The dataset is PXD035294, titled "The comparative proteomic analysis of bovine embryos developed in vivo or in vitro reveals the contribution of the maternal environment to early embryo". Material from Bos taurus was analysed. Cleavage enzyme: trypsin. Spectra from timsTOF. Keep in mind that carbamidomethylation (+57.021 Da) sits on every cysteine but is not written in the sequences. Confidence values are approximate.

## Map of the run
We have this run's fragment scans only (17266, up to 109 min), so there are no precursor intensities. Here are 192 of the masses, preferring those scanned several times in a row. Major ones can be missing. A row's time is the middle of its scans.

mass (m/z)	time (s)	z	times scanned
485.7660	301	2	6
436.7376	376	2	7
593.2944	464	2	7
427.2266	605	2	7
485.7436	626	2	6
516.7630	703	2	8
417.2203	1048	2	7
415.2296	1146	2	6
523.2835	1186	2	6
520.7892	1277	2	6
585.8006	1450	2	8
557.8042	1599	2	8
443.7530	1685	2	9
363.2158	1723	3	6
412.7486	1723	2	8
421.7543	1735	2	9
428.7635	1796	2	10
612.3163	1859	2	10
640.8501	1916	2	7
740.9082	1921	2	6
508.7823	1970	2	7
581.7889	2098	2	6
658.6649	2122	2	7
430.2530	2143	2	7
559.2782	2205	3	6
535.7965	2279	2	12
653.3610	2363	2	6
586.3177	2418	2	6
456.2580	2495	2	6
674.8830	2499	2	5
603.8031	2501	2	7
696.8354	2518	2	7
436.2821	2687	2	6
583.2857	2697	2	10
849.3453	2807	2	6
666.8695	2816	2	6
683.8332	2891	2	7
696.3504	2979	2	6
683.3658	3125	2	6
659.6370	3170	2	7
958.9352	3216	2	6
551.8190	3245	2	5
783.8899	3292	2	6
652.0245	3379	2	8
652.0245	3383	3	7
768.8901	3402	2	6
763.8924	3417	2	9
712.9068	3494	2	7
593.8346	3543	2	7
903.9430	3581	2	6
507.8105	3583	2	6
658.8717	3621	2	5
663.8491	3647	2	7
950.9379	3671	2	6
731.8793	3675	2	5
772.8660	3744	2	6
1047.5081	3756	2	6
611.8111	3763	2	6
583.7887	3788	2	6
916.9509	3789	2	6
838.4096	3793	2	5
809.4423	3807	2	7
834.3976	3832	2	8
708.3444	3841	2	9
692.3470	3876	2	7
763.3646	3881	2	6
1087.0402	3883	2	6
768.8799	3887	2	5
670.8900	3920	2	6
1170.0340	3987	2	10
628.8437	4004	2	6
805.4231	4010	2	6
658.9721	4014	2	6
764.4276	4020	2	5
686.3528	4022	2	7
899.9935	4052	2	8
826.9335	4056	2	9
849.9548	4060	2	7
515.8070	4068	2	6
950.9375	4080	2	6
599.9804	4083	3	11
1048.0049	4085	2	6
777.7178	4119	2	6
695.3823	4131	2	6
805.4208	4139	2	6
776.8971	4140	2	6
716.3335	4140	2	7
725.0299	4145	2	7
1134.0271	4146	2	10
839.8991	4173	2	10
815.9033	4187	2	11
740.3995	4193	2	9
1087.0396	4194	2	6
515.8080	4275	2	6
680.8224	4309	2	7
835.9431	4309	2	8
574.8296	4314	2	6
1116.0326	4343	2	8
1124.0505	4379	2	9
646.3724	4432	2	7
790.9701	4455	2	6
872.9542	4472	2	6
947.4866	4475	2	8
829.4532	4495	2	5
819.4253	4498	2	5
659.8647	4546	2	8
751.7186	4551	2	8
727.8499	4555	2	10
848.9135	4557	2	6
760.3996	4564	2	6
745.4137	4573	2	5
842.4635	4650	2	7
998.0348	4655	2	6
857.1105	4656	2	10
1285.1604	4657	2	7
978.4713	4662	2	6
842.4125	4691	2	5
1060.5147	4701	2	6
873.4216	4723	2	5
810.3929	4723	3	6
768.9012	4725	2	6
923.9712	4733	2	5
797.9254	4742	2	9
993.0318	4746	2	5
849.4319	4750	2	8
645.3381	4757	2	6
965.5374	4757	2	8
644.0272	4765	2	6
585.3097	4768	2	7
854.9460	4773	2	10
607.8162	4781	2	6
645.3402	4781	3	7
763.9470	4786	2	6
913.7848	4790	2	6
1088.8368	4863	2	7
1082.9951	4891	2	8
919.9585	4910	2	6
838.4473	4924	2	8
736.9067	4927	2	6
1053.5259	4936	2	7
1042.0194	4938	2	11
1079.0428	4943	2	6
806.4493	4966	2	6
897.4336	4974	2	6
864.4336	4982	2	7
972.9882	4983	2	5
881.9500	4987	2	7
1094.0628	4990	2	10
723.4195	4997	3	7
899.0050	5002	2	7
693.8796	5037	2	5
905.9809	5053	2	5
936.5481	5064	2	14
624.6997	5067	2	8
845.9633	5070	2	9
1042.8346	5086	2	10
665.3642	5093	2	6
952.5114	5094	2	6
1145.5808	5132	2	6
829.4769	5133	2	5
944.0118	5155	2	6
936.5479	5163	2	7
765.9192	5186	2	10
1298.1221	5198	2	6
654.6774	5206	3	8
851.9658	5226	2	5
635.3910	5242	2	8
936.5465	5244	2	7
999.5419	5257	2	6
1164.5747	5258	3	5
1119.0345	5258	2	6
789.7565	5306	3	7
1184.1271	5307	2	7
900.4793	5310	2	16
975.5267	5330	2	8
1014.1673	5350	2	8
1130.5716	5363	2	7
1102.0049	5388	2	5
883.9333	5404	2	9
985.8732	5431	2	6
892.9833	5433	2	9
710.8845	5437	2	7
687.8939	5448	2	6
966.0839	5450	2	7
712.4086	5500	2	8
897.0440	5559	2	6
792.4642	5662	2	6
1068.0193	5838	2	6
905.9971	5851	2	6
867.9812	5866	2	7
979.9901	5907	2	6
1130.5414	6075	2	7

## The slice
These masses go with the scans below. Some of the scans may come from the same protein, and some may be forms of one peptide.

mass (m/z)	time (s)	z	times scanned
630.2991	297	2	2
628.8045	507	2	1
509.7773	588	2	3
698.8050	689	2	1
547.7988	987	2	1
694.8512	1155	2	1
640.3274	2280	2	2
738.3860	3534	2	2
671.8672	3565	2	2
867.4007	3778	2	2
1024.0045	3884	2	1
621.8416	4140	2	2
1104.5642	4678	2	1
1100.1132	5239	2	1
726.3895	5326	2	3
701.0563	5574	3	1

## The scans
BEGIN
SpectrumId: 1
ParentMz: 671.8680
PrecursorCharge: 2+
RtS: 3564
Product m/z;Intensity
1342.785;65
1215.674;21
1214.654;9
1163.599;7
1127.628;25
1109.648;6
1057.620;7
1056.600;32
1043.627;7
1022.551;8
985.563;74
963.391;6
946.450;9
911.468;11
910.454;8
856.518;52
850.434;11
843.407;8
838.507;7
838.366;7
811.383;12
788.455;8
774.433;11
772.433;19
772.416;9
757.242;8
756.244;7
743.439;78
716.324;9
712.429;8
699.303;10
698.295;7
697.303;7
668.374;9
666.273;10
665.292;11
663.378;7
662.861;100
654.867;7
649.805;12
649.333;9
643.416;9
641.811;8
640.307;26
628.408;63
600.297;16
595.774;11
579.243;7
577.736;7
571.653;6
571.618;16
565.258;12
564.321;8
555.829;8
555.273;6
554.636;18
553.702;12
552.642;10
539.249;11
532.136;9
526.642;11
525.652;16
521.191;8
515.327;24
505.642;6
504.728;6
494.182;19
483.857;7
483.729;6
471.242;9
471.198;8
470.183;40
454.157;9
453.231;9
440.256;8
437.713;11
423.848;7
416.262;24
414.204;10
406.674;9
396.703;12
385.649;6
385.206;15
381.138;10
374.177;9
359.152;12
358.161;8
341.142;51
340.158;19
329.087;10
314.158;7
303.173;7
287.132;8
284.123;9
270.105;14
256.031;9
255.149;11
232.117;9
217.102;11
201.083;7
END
Fragment ions: 270.105 = b3-NH3, 287.132 = b3, 303.173 = y2, 340.158 = b4-H2O, 341.142 = b4-NH3, 358.161 = int. ELD, 359.152 = int. SAAE, 385.206 = int. AAEL, 416.262 = y3, 470.183 = b5-NH3, 471.242 = int. ELDL, 515.327 = y4, 564.321 = y10 2+, 600.297 = b6, 628.408 = y5, 662.861 = precursor-H2O 2+, 697.303 = b7-H2O, 698.295 = b7-NH3, 743.439 = y6, 811.383 = b8-NH3, 838.507 = y7-H2O, 856.518 = y7, 910.454 = b9-NH3, 985.563 = y8, 1022.551 = b10-H2O, 1056.600 = y9, 1127.628 = y10, 1214.654 = y11
Top candidate: QSAAELDLVLQR
Match confidence: 0.99
Other possibilities: -
From: Vesicle transport protein USE1 (USE1, F6QDZ3)

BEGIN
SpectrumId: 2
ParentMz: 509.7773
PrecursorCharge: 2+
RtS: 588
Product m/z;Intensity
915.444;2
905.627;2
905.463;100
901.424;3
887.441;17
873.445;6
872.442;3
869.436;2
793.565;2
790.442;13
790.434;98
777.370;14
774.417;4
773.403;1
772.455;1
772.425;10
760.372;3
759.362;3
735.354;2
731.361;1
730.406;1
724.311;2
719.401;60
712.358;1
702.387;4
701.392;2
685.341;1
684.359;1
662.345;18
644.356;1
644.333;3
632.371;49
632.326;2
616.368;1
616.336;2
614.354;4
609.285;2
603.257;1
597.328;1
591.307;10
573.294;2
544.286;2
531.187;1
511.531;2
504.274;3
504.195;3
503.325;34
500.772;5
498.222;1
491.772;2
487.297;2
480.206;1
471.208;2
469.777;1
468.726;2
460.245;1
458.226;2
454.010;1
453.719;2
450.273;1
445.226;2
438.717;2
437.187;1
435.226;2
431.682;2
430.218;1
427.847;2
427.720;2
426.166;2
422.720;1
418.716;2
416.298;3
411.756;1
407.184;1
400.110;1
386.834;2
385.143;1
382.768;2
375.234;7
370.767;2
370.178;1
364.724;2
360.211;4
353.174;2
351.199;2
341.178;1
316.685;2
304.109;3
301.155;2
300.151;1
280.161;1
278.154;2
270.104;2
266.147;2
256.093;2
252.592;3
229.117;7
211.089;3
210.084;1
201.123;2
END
Fragment ions: 201.123 = a2, 229.117 = b2, 300.151 = b3, 316.685 = y5 2+, 351.199 = y6-H2O 2+, 360.211 = y6 2+, 416.298 = y3, 427.720 = b8-H2O 2+, 498.222 = b5-H2O, 500.772 = precursor-H2O 2+, 503.325 = y4, 603.257 = b6, 614.354 = y5-H2O, 632.371 = y5, 701.392 = y6-H2O, 702.387 = y6-NH3, 719.401 = y6, 772.425 = y7-H2O, 773.403 = y7-NH3, 790.442 = y7, 872.442 = b8, 887.441 = y8-H2O, 905.463 = y8
Top candidate: LDASESLRK
Match confidence: 0.99
Other possibilities: -
From: Clathrin heavy chain 1 (CLTC, P49951)

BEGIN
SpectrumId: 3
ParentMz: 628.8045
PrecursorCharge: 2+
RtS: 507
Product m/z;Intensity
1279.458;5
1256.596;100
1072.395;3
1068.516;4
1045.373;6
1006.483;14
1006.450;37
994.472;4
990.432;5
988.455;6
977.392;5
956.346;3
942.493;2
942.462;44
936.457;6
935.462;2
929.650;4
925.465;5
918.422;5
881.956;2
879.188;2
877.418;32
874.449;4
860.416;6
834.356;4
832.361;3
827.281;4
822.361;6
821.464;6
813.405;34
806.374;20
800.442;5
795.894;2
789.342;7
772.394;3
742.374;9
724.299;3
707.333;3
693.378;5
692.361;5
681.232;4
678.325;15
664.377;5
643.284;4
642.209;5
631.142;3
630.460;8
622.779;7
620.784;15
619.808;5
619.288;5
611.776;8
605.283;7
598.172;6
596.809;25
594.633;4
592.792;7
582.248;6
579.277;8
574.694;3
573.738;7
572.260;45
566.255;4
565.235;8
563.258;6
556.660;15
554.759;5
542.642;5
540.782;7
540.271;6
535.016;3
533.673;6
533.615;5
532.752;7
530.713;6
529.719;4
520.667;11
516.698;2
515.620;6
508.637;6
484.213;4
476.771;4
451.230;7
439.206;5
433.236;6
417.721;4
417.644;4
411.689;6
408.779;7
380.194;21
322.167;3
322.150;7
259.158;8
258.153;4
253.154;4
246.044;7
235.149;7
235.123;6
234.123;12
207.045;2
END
Fragment ions: 258.153 = y2-CH4SO, 322.150 = y2, 380.194 = b3, 439.206 = y7 2+, 451.230 = b4, 532.752 = b9-H2O 2+, 563.258 = y9-H2O 2+, 565.235 = y4, 572.260 = y9 2+, 579.277 = b5, 619.808 = precursor-H2O 2+, 678.325 = y5, 692.361 = b6, 742.374 = y6-CH4SO, 789.342 = y6-NH3, 806.374 = y6, 877.418 = y7, 918.422 = b8-NH3, 935.462 = b8, 942.462 = y8-CH4SO, 988.455 = y8-H2O, 1006.450 = y8, 1256.596 = precursor
Top candidate: IHEAQIQDM[Oxidation]R
Match confidence: 0.99
Other possibilities: -
From: Myosin-9 (MYH9, F1MQ37)

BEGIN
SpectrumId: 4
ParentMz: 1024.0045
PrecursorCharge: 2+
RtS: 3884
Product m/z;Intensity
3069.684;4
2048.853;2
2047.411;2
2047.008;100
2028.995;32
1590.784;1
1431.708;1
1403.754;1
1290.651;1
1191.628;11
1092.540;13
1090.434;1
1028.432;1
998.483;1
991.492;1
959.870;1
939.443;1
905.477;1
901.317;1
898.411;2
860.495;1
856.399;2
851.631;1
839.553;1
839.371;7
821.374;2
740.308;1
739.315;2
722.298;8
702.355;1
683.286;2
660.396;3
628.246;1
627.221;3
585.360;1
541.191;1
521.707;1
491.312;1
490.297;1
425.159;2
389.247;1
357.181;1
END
Fragment ions: 389.247 = y3, 425.159 = b4-NH3, 490.297 = y4, 585.360 = y5-H2O, 627.221 = b6-NH3, 660.396 = y6, 739.315 = b7-H2O, 740.308 = b7-NH3, 839.371 = b8-NH3, 856.399 = b8, 991.492 = y9, 1092.540 = y10, 1191.628 = y11, 1403.754 = y13, 2047.008 = precursor
Top candidate: QPESDSLVVTSEDGITTIR
Match confidence: 0.90
Other possibilities: -
From: Enoyl-CoA delta isomerase 2 (ECI2, A0AAA9TZC7)

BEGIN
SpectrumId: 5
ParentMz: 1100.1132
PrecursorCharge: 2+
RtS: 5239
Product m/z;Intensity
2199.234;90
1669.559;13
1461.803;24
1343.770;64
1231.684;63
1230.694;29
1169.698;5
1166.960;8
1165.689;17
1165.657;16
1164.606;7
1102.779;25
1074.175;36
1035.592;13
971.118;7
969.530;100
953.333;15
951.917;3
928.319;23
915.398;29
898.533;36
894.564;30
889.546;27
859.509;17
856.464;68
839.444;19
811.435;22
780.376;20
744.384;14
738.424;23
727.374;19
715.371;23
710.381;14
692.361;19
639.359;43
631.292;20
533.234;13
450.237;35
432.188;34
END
Fragment ions: 533.234 = b5, 639.359 = y6, 738.424 = y7, 856.464 = b8, 969.530 = b9, 1035.592 = y20 2+, 1165.657 = b11, 1230.694 = y12, 1343.770 = y13, 1461.803 = b14, 2199.234 = precursor
Top candidate: EFQAGPLLLPVPAQVPQPAAR
Match confidence: 0.90
Other possibilities: -
From: Coiled-coil domain-containing protein 22 (CCDC22, Q1RMI8)

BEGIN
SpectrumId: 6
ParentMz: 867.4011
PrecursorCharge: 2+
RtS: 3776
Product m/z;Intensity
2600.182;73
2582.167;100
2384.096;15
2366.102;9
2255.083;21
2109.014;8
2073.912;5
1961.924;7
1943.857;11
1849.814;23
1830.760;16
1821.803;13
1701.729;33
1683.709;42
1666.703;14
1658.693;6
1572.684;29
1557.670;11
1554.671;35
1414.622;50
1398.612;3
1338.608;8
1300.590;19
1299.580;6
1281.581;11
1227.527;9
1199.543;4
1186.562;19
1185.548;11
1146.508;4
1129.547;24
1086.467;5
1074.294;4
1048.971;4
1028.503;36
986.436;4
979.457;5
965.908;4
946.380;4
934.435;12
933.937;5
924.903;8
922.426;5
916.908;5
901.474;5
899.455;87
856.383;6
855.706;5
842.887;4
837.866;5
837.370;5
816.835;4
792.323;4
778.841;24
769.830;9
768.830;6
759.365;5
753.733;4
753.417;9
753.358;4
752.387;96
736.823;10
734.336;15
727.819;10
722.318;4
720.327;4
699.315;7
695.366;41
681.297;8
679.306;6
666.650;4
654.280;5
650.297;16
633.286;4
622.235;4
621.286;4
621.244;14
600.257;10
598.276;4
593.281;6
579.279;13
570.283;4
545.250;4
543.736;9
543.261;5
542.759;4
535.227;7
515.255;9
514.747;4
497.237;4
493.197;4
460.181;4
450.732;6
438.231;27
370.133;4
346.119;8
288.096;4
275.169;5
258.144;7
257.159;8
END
Fragment ions: -
Top candidate: unassigned

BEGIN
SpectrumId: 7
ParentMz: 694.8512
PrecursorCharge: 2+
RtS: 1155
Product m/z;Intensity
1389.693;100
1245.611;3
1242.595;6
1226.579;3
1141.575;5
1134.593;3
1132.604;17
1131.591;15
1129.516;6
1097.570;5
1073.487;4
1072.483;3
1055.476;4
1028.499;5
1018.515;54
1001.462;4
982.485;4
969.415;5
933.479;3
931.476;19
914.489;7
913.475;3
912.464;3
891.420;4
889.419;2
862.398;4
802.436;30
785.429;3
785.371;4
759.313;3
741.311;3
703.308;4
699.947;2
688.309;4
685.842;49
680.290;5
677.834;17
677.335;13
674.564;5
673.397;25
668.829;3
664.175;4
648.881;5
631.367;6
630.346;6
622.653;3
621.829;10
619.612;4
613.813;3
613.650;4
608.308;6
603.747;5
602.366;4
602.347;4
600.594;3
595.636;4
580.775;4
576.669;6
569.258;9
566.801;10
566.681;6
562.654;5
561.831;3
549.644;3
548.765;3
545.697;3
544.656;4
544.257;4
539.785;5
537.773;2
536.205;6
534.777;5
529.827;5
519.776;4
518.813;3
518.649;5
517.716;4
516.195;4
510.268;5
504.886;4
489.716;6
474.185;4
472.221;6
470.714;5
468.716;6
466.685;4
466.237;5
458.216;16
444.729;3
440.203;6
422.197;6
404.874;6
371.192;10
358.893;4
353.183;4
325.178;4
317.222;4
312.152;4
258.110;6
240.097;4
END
Fragment ions: 240.097 = b2-H2O, 258.110 = b2, 317.222 = y3, 353.183 = b3-H2O, 371.192 = b3, 458.216 = b4, 466.237 = y8 2+, 472.221 = b8 2+, 569.258 = b5-H2O, 602.366 = y5, 621.829 = y11-NH3 2+, 630.346 = y11 2+, 673.397 = y6, 685.842 = precursor-H2O 2+, 785.429 = y7-NH3, 802.436 = y7, 913.475 = y8-H2O, 931.476 = y8, 1018.515 = y9, 1055.476 = b9-NH3, 1072.483 = b9, 1129.516 = b10, 1131.591 = y10, 1132.604 = y10 iso1, 1242.595 = b11
Top candidate: EQLSEEAREGIK
Match confidence: 0.99
Other possibilities: -
From: DnaJ homolog subfamily B member 11 (DNAJB11, Q3ZBA6)

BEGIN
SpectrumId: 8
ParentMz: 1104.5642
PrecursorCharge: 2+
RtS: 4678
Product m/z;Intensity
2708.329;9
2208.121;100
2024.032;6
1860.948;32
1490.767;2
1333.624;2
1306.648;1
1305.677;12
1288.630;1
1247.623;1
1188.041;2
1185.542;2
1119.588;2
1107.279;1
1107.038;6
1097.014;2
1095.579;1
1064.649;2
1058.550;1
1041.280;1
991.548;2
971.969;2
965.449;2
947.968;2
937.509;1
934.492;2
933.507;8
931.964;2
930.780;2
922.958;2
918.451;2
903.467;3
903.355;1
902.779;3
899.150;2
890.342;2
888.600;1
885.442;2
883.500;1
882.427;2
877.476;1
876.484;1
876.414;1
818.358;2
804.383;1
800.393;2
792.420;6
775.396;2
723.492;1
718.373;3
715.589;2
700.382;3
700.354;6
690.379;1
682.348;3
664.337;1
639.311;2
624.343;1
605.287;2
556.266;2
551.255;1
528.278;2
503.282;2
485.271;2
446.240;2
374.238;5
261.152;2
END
Fragment ions: 261.152 = y2, 374.238 = y3, 485.271 = y4-H2O, 503.282 = y4, 690.379 = a7, 700.354 = b7-H2O, 718.373 = b7, 775.396 = b8, 876.484 = y7, 885.442 = b9-H2O, 903.467 = b9, 933.507 = y8, 1095.579 = precursor-H2O 2+, 1305.677 = y11, 1490.767 = y13, 1860.948 = y17, 2024.032 = y18, 2208.121 = precursor
Top candidate: ALYPSSVGQPFQGPYLEINK
Match confidence: 0.99
Other possibilities: -
From: Myosin IB (MYO1B, A0ABI0NT79)

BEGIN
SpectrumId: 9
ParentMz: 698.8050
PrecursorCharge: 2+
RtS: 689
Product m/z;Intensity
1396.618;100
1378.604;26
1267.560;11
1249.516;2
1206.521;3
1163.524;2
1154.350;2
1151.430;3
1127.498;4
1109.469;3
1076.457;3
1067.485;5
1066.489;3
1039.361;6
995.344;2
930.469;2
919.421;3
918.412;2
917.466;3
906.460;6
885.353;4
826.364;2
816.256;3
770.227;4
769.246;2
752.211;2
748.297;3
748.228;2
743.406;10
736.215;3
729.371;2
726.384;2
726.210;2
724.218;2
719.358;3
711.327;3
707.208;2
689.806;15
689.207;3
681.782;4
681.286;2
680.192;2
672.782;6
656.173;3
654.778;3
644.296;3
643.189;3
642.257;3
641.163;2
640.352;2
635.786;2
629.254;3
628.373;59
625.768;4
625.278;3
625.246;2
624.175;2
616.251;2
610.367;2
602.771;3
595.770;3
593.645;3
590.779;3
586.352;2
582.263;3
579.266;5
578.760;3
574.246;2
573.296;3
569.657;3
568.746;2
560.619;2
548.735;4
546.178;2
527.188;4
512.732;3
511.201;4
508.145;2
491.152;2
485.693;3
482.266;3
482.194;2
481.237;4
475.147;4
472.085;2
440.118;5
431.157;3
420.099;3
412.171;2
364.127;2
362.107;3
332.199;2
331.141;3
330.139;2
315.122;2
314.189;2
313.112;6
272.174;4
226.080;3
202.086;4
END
Fragment ions: 313.112 = b3-H2O, 482.266 = int. PERV, 491.152 = b4, 582.263 = y9-NH3 2+, 590.779 = y9 2+, 610.367 = y5-H2O, 625.278 = y10-H2O 2+, 625.768 = b10 2+, 628.373 = y5, 689.806 = precursor-H2O 2+, 726.384 = y6-NH3, 743.406 = y6, 752.211 = b6-NH3, 769.246 = b6, 906.460 = y7, 995.344 = b8, 1066.489 = y8, 1151.430 = b9, 1163.524 = y9-NH3, 1267.560 = y10
Top candidate: ESNCYDPERVK
Match confidence: 0.99
Other possibilities: -
From: Clathrin heavy chain 1 (CLTC, P49951)

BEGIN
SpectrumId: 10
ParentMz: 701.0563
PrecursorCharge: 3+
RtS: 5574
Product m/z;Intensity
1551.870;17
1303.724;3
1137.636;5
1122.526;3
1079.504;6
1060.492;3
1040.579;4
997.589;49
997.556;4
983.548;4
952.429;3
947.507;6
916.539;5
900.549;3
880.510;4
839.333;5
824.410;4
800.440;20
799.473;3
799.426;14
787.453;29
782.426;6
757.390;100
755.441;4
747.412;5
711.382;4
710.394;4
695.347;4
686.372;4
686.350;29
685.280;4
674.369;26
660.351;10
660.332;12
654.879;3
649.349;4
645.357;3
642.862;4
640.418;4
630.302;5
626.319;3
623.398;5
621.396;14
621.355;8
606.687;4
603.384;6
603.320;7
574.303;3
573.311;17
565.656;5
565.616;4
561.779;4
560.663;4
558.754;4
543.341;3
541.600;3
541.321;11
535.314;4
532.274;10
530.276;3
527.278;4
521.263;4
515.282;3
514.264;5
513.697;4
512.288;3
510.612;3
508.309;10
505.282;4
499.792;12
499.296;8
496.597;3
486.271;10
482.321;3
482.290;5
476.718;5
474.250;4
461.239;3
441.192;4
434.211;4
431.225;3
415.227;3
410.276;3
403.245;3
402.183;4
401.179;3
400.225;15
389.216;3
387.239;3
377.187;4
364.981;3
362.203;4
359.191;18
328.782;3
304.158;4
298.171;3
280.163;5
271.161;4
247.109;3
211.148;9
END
Fragment ions: 247.109 = b2, 359.191 = y3, 461.239 = b4, 499.296 = y9 2+, 514.264 = b5-H2O, 532.274 = b5, 642.862 = y12-H2O 2+, 674.369 = y6, 686.350 = b7, 787.453 = y7, 799.426 = b8, 997.589 = y9, 1137.636 = y11-H2O, 1551.870 = y15-H2O
Top candidate: VM[Oxidation]TIAPGLFGTPLLTTLPDK
Match confidence: 0.99
Other possibilities: -
From: 3-hydroxyacyl-CoA dehydrogenase type-2 (HSD17B10, O02691)

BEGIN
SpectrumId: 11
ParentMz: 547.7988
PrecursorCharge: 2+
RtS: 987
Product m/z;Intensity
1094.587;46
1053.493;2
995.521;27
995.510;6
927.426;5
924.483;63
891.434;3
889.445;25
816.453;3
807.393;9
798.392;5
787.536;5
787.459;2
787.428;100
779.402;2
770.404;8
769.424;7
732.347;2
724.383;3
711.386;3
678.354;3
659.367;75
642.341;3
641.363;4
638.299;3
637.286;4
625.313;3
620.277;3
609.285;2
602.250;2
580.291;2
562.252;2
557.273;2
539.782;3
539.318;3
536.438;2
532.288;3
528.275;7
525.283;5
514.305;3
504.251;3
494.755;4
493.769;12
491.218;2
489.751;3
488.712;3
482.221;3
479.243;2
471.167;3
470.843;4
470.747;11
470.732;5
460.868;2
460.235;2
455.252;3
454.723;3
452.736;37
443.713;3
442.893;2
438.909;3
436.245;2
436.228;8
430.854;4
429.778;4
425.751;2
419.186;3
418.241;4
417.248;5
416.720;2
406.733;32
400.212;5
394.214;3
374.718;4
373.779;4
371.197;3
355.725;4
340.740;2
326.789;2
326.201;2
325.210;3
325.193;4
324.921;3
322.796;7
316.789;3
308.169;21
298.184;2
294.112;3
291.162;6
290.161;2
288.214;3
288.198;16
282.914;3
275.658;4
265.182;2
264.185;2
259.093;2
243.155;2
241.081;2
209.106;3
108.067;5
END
Fragment ions: 241.081 = int. EE-H2O, 259.093 = int. EE, 288.198 = y2, 290.161 = b3-H2O, 308.169 = b3, 394.214 = y6 2+, 400.212 = y3-NH3, 417.248 = y3, 436.228 = b4, 489.751 = y8-NH3 2+, 528.275 = y4-H2O, 532.288 = b5-NH3, 641.363 = y5-H2O, 642.341 = y5-NH3, 659.367 = y5, 678.354 = b6, 769.424 = y6-H2O, 770.404 = y6-NH3, 779.402 = a7, 787.428 = y6, 807.393 = b7, 924.483 = y7, 995.521 = y8, 1094.587 = precursor
Top candidate: VAHQLEELR
Match confidence: 0.99
Other possibilities: -
From: Chromogranin-A (CHGA, P05059)

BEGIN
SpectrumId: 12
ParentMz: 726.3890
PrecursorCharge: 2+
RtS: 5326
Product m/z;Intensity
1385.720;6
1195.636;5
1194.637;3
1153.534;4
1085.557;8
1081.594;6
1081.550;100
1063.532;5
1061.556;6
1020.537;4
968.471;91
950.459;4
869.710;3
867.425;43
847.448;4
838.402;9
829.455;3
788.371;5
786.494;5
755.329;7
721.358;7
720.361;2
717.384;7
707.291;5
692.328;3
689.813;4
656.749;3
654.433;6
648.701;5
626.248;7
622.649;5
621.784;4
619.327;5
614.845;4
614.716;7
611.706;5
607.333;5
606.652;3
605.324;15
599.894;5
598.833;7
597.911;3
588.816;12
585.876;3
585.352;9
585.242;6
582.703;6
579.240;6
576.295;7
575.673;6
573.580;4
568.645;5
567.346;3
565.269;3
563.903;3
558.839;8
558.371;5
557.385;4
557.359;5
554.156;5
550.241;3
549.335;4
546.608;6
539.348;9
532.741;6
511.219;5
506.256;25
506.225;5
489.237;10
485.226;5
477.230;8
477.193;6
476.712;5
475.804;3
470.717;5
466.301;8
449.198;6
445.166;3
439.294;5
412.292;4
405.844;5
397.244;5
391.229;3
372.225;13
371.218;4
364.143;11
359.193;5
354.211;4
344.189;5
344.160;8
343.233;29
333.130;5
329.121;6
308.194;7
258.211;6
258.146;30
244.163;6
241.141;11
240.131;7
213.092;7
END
Fragment ions: 240.131 = b3-H2O, 244.163 = y2, 258.146 = b3, 391.229 = y3, 466.301 = b5-H2O, 477.193 = int. FDVD, 477.230 = int. ITFD, 489.237 = y4-NH3, 506.256 = y4, 557.359 = a6, 567.346 = b6-H2O, 585.352 = b6, 588.816 = y10-H2O 2+, 605.324 = y5, 717.384 = precursor-H2O 2+, 720.361 = y6, 829.455 = b8-H2O, 847.448 = b8, 867.425 = y7, 950.459 = y8-H2O, 968.471 = y8, 1061.556 = b10, 1063.532 = y9-H2O, 1081.550 = y9, 1194.637 = y10, 1195.636 = y10 iso1
Top candidate: GSLIITFDVDFPK
Match confidence: 0.99
Other possibilities: -
From: DnaJ homolog subfamily B member 11 (DNAJB11, Q3ZBA6)

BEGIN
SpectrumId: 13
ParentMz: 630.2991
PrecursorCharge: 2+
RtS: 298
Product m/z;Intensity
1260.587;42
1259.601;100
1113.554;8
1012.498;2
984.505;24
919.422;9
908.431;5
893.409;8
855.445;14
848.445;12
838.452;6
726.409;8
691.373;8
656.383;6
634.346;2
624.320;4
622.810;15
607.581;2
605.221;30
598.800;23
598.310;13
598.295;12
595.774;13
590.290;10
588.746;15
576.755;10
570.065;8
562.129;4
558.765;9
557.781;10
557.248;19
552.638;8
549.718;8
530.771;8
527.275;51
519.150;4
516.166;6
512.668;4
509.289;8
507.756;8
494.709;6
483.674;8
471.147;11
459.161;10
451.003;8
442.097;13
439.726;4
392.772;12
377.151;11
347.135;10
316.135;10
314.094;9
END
Fragment ions: 516.166 = b5-H2O, 527.275 = y5, 557.248 = b11 2+, 598.295 = precursor-CH4SO 2+, 605.221 = b6, 726.409 = y7, 855.445 = y8, 984.505 = y9
Top candidate: M[Oxidation]GAEEAKPPEGK
Match confidence: 0.99
Other possibilities: -
From: Chromogranin-A (CHGA, P05059)

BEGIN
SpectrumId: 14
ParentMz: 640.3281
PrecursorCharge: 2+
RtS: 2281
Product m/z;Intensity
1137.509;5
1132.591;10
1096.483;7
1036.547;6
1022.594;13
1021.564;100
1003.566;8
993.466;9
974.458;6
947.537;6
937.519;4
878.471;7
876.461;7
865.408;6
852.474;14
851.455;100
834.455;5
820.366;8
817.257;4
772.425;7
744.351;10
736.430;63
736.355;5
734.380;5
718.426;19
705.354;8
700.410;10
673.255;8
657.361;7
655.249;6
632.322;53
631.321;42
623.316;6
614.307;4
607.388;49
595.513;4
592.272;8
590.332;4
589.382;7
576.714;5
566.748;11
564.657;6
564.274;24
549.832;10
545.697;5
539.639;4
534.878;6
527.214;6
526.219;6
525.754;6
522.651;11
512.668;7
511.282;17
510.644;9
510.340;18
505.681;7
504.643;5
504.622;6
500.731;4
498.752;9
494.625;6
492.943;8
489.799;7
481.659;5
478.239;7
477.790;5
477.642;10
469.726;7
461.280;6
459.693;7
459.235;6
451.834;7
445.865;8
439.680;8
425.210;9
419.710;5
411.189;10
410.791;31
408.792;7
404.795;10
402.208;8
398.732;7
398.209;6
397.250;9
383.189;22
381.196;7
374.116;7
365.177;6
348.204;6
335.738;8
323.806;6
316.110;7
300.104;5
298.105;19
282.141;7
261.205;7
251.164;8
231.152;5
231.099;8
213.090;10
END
Fragment ions: 231.099 = a2, 298.105 = b3-H2O, 316.110 = b3, 397.250 = y3, 411.189 = b4-H2O, 461.280 = int. PLHI, 510.340 = y4, 511.282 = y9 2+, 526.219 = b5-H2O, 607.388 = y5, 631.321 = precursor-H2O 2+, 655.249 = b6-H2O, 673.255 = b6, 718.426 = y6-H2O, 736.430 = y6, 851.455 = y7, 865.408 = b8-H2O, 1003.566 = y9-H2O, 1021.564 = y9, 1132.591 = y10-H2O
Top candidate: EEGIDEPLHIK
Match confidence: 0.99
Other possibilities: -
From: F-box/WD repeat-containing protein 7 (FBXW7, F1MNN4)

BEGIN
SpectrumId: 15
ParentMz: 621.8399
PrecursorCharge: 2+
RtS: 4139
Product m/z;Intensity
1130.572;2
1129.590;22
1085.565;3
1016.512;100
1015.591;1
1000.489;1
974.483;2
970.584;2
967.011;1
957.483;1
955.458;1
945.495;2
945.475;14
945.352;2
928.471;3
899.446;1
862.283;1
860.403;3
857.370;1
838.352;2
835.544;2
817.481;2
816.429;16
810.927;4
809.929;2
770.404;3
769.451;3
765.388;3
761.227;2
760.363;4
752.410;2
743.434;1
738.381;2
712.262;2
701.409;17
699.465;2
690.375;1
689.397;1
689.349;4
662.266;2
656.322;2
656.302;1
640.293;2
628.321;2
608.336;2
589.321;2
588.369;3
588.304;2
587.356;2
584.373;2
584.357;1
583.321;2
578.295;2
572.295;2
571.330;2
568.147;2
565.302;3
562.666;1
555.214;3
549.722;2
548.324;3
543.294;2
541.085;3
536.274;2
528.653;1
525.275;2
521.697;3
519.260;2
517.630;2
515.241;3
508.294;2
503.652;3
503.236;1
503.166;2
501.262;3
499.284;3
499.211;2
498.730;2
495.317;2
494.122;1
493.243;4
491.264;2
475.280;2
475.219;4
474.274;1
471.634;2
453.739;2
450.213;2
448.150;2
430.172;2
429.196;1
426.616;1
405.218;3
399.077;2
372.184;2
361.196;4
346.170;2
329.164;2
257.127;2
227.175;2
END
Fragment ions: 227.175 = b2, 361.196 = y2, 429.196 = int. LAED, 474.274 = y3, 565.302 = y9 2+, 656.322 = b6, 701.409 = y5, 816.429 = y6, 945.475 = y7, 1016.512 = y8, 1129.590 = y9
Top candidate: ILAEDNLLWR
Match confidence: 0.99
Other possibilities: -
From: F-box/WD repeat-containing protein 7 (FBXW7, F1MNN4)

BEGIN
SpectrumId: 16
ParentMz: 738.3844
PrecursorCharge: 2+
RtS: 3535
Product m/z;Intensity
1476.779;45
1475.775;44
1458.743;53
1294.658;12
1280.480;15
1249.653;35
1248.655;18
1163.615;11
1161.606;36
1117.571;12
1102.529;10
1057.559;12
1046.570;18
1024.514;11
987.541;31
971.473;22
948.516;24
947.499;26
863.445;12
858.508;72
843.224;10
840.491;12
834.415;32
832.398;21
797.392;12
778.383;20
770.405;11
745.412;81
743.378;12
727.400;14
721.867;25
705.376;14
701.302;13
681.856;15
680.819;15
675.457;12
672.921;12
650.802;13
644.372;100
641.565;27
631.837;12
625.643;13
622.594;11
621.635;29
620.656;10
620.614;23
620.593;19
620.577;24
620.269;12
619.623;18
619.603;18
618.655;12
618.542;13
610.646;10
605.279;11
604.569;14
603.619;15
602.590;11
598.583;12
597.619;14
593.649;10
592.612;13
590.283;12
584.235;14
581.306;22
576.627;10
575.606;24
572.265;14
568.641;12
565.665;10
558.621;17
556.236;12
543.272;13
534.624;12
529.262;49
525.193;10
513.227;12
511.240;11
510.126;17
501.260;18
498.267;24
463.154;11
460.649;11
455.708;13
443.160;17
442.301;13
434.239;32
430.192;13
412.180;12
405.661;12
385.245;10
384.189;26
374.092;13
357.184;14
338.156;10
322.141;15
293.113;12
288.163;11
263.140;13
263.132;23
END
Fragment ions: 384.189 = b4-H2O, 434.239 = y3, 498.267 = int. PITW, 581.306 = y10 2+, 644.372 = y5, 681.856 = y12 2+, 727.400 = y6-H2O, 745.412 = y6, 832.398 = b8, 840.491 = y7-H2O, 858.508 = y7, 987.541 = y8, 1024.514 = b10-H2O, 1057.559 = y9-NH3, 1161.606 = y10, 1248.655 = y11
Top candidate: LNSSSELTPITWK
Match confidence: 0.99
Other possibilities: -
From: Glycine cleavage system P protein (GLDC, E1BJQ1)

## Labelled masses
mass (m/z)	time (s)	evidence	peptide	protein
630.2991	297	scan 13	M[Oxidation]GAEEAKPPEGK	CHGA
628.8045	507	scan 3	IHEAQIQDM[Oxidation]R	MYH9
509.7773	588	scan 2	LDASESLRK	CLTC
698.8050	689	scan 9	ESNCYDPERVK	CLTC
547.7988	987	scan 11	VAHQLEELR	CHGA
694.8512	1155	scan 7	EQLSEEAREGIK	DNAJB11
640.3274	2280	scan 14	EEGIDEPLHIK	FBXW7
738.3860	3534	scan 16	LNSSSELTPITWK	GLDC
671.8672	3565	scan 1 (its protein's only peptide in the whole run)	QSAAELDLVLQR	USE1 (rests on one peptide)
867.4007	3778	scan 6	no label	-
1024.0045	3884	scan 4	QPESDSLVVTSEDGITTIR	ECI2
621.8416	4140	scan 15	ILAEDNLLWR	FBXW7
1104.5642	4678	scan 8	ALYPSSVGQPFQGPYLEINK	MYO1B
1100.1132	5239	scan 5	EFQAGPLLLPVPAQVPQPAAR	CCDC22
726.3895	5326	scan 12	GSLIITFDVDFPK	DNAJB11
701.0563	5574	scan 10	VM[Oxidation]TIAPGLFGTPLLTTLPDK	HSD17B10

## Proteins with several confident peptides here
- Scans 2 and 9: 2 peptides of Clathrin heavy chain 1 (CLTC, P49951). These scans cover residues 750-760 and 1613-1621 of its 1675 residues.
- Scans 7 and 12: 2 peptides of DnaJ homolog subfamily B member 11 (DNAJB11, Q3ZBA6). These scans cover residues 316-340 of its 358 residues.
- Scans 11 and 13: 2 peptides of Chromogranin-A (CHGA, P05059). These scans cover residues 278-289 and 439-447 of its 449 residues.
- Scans 14 and 15: 2 peptides of F-box/WD repeat-containing protein 7 (FBXW7, F1MNN4). These scans cover residues 312-321 and 326-336 of its 706 residues.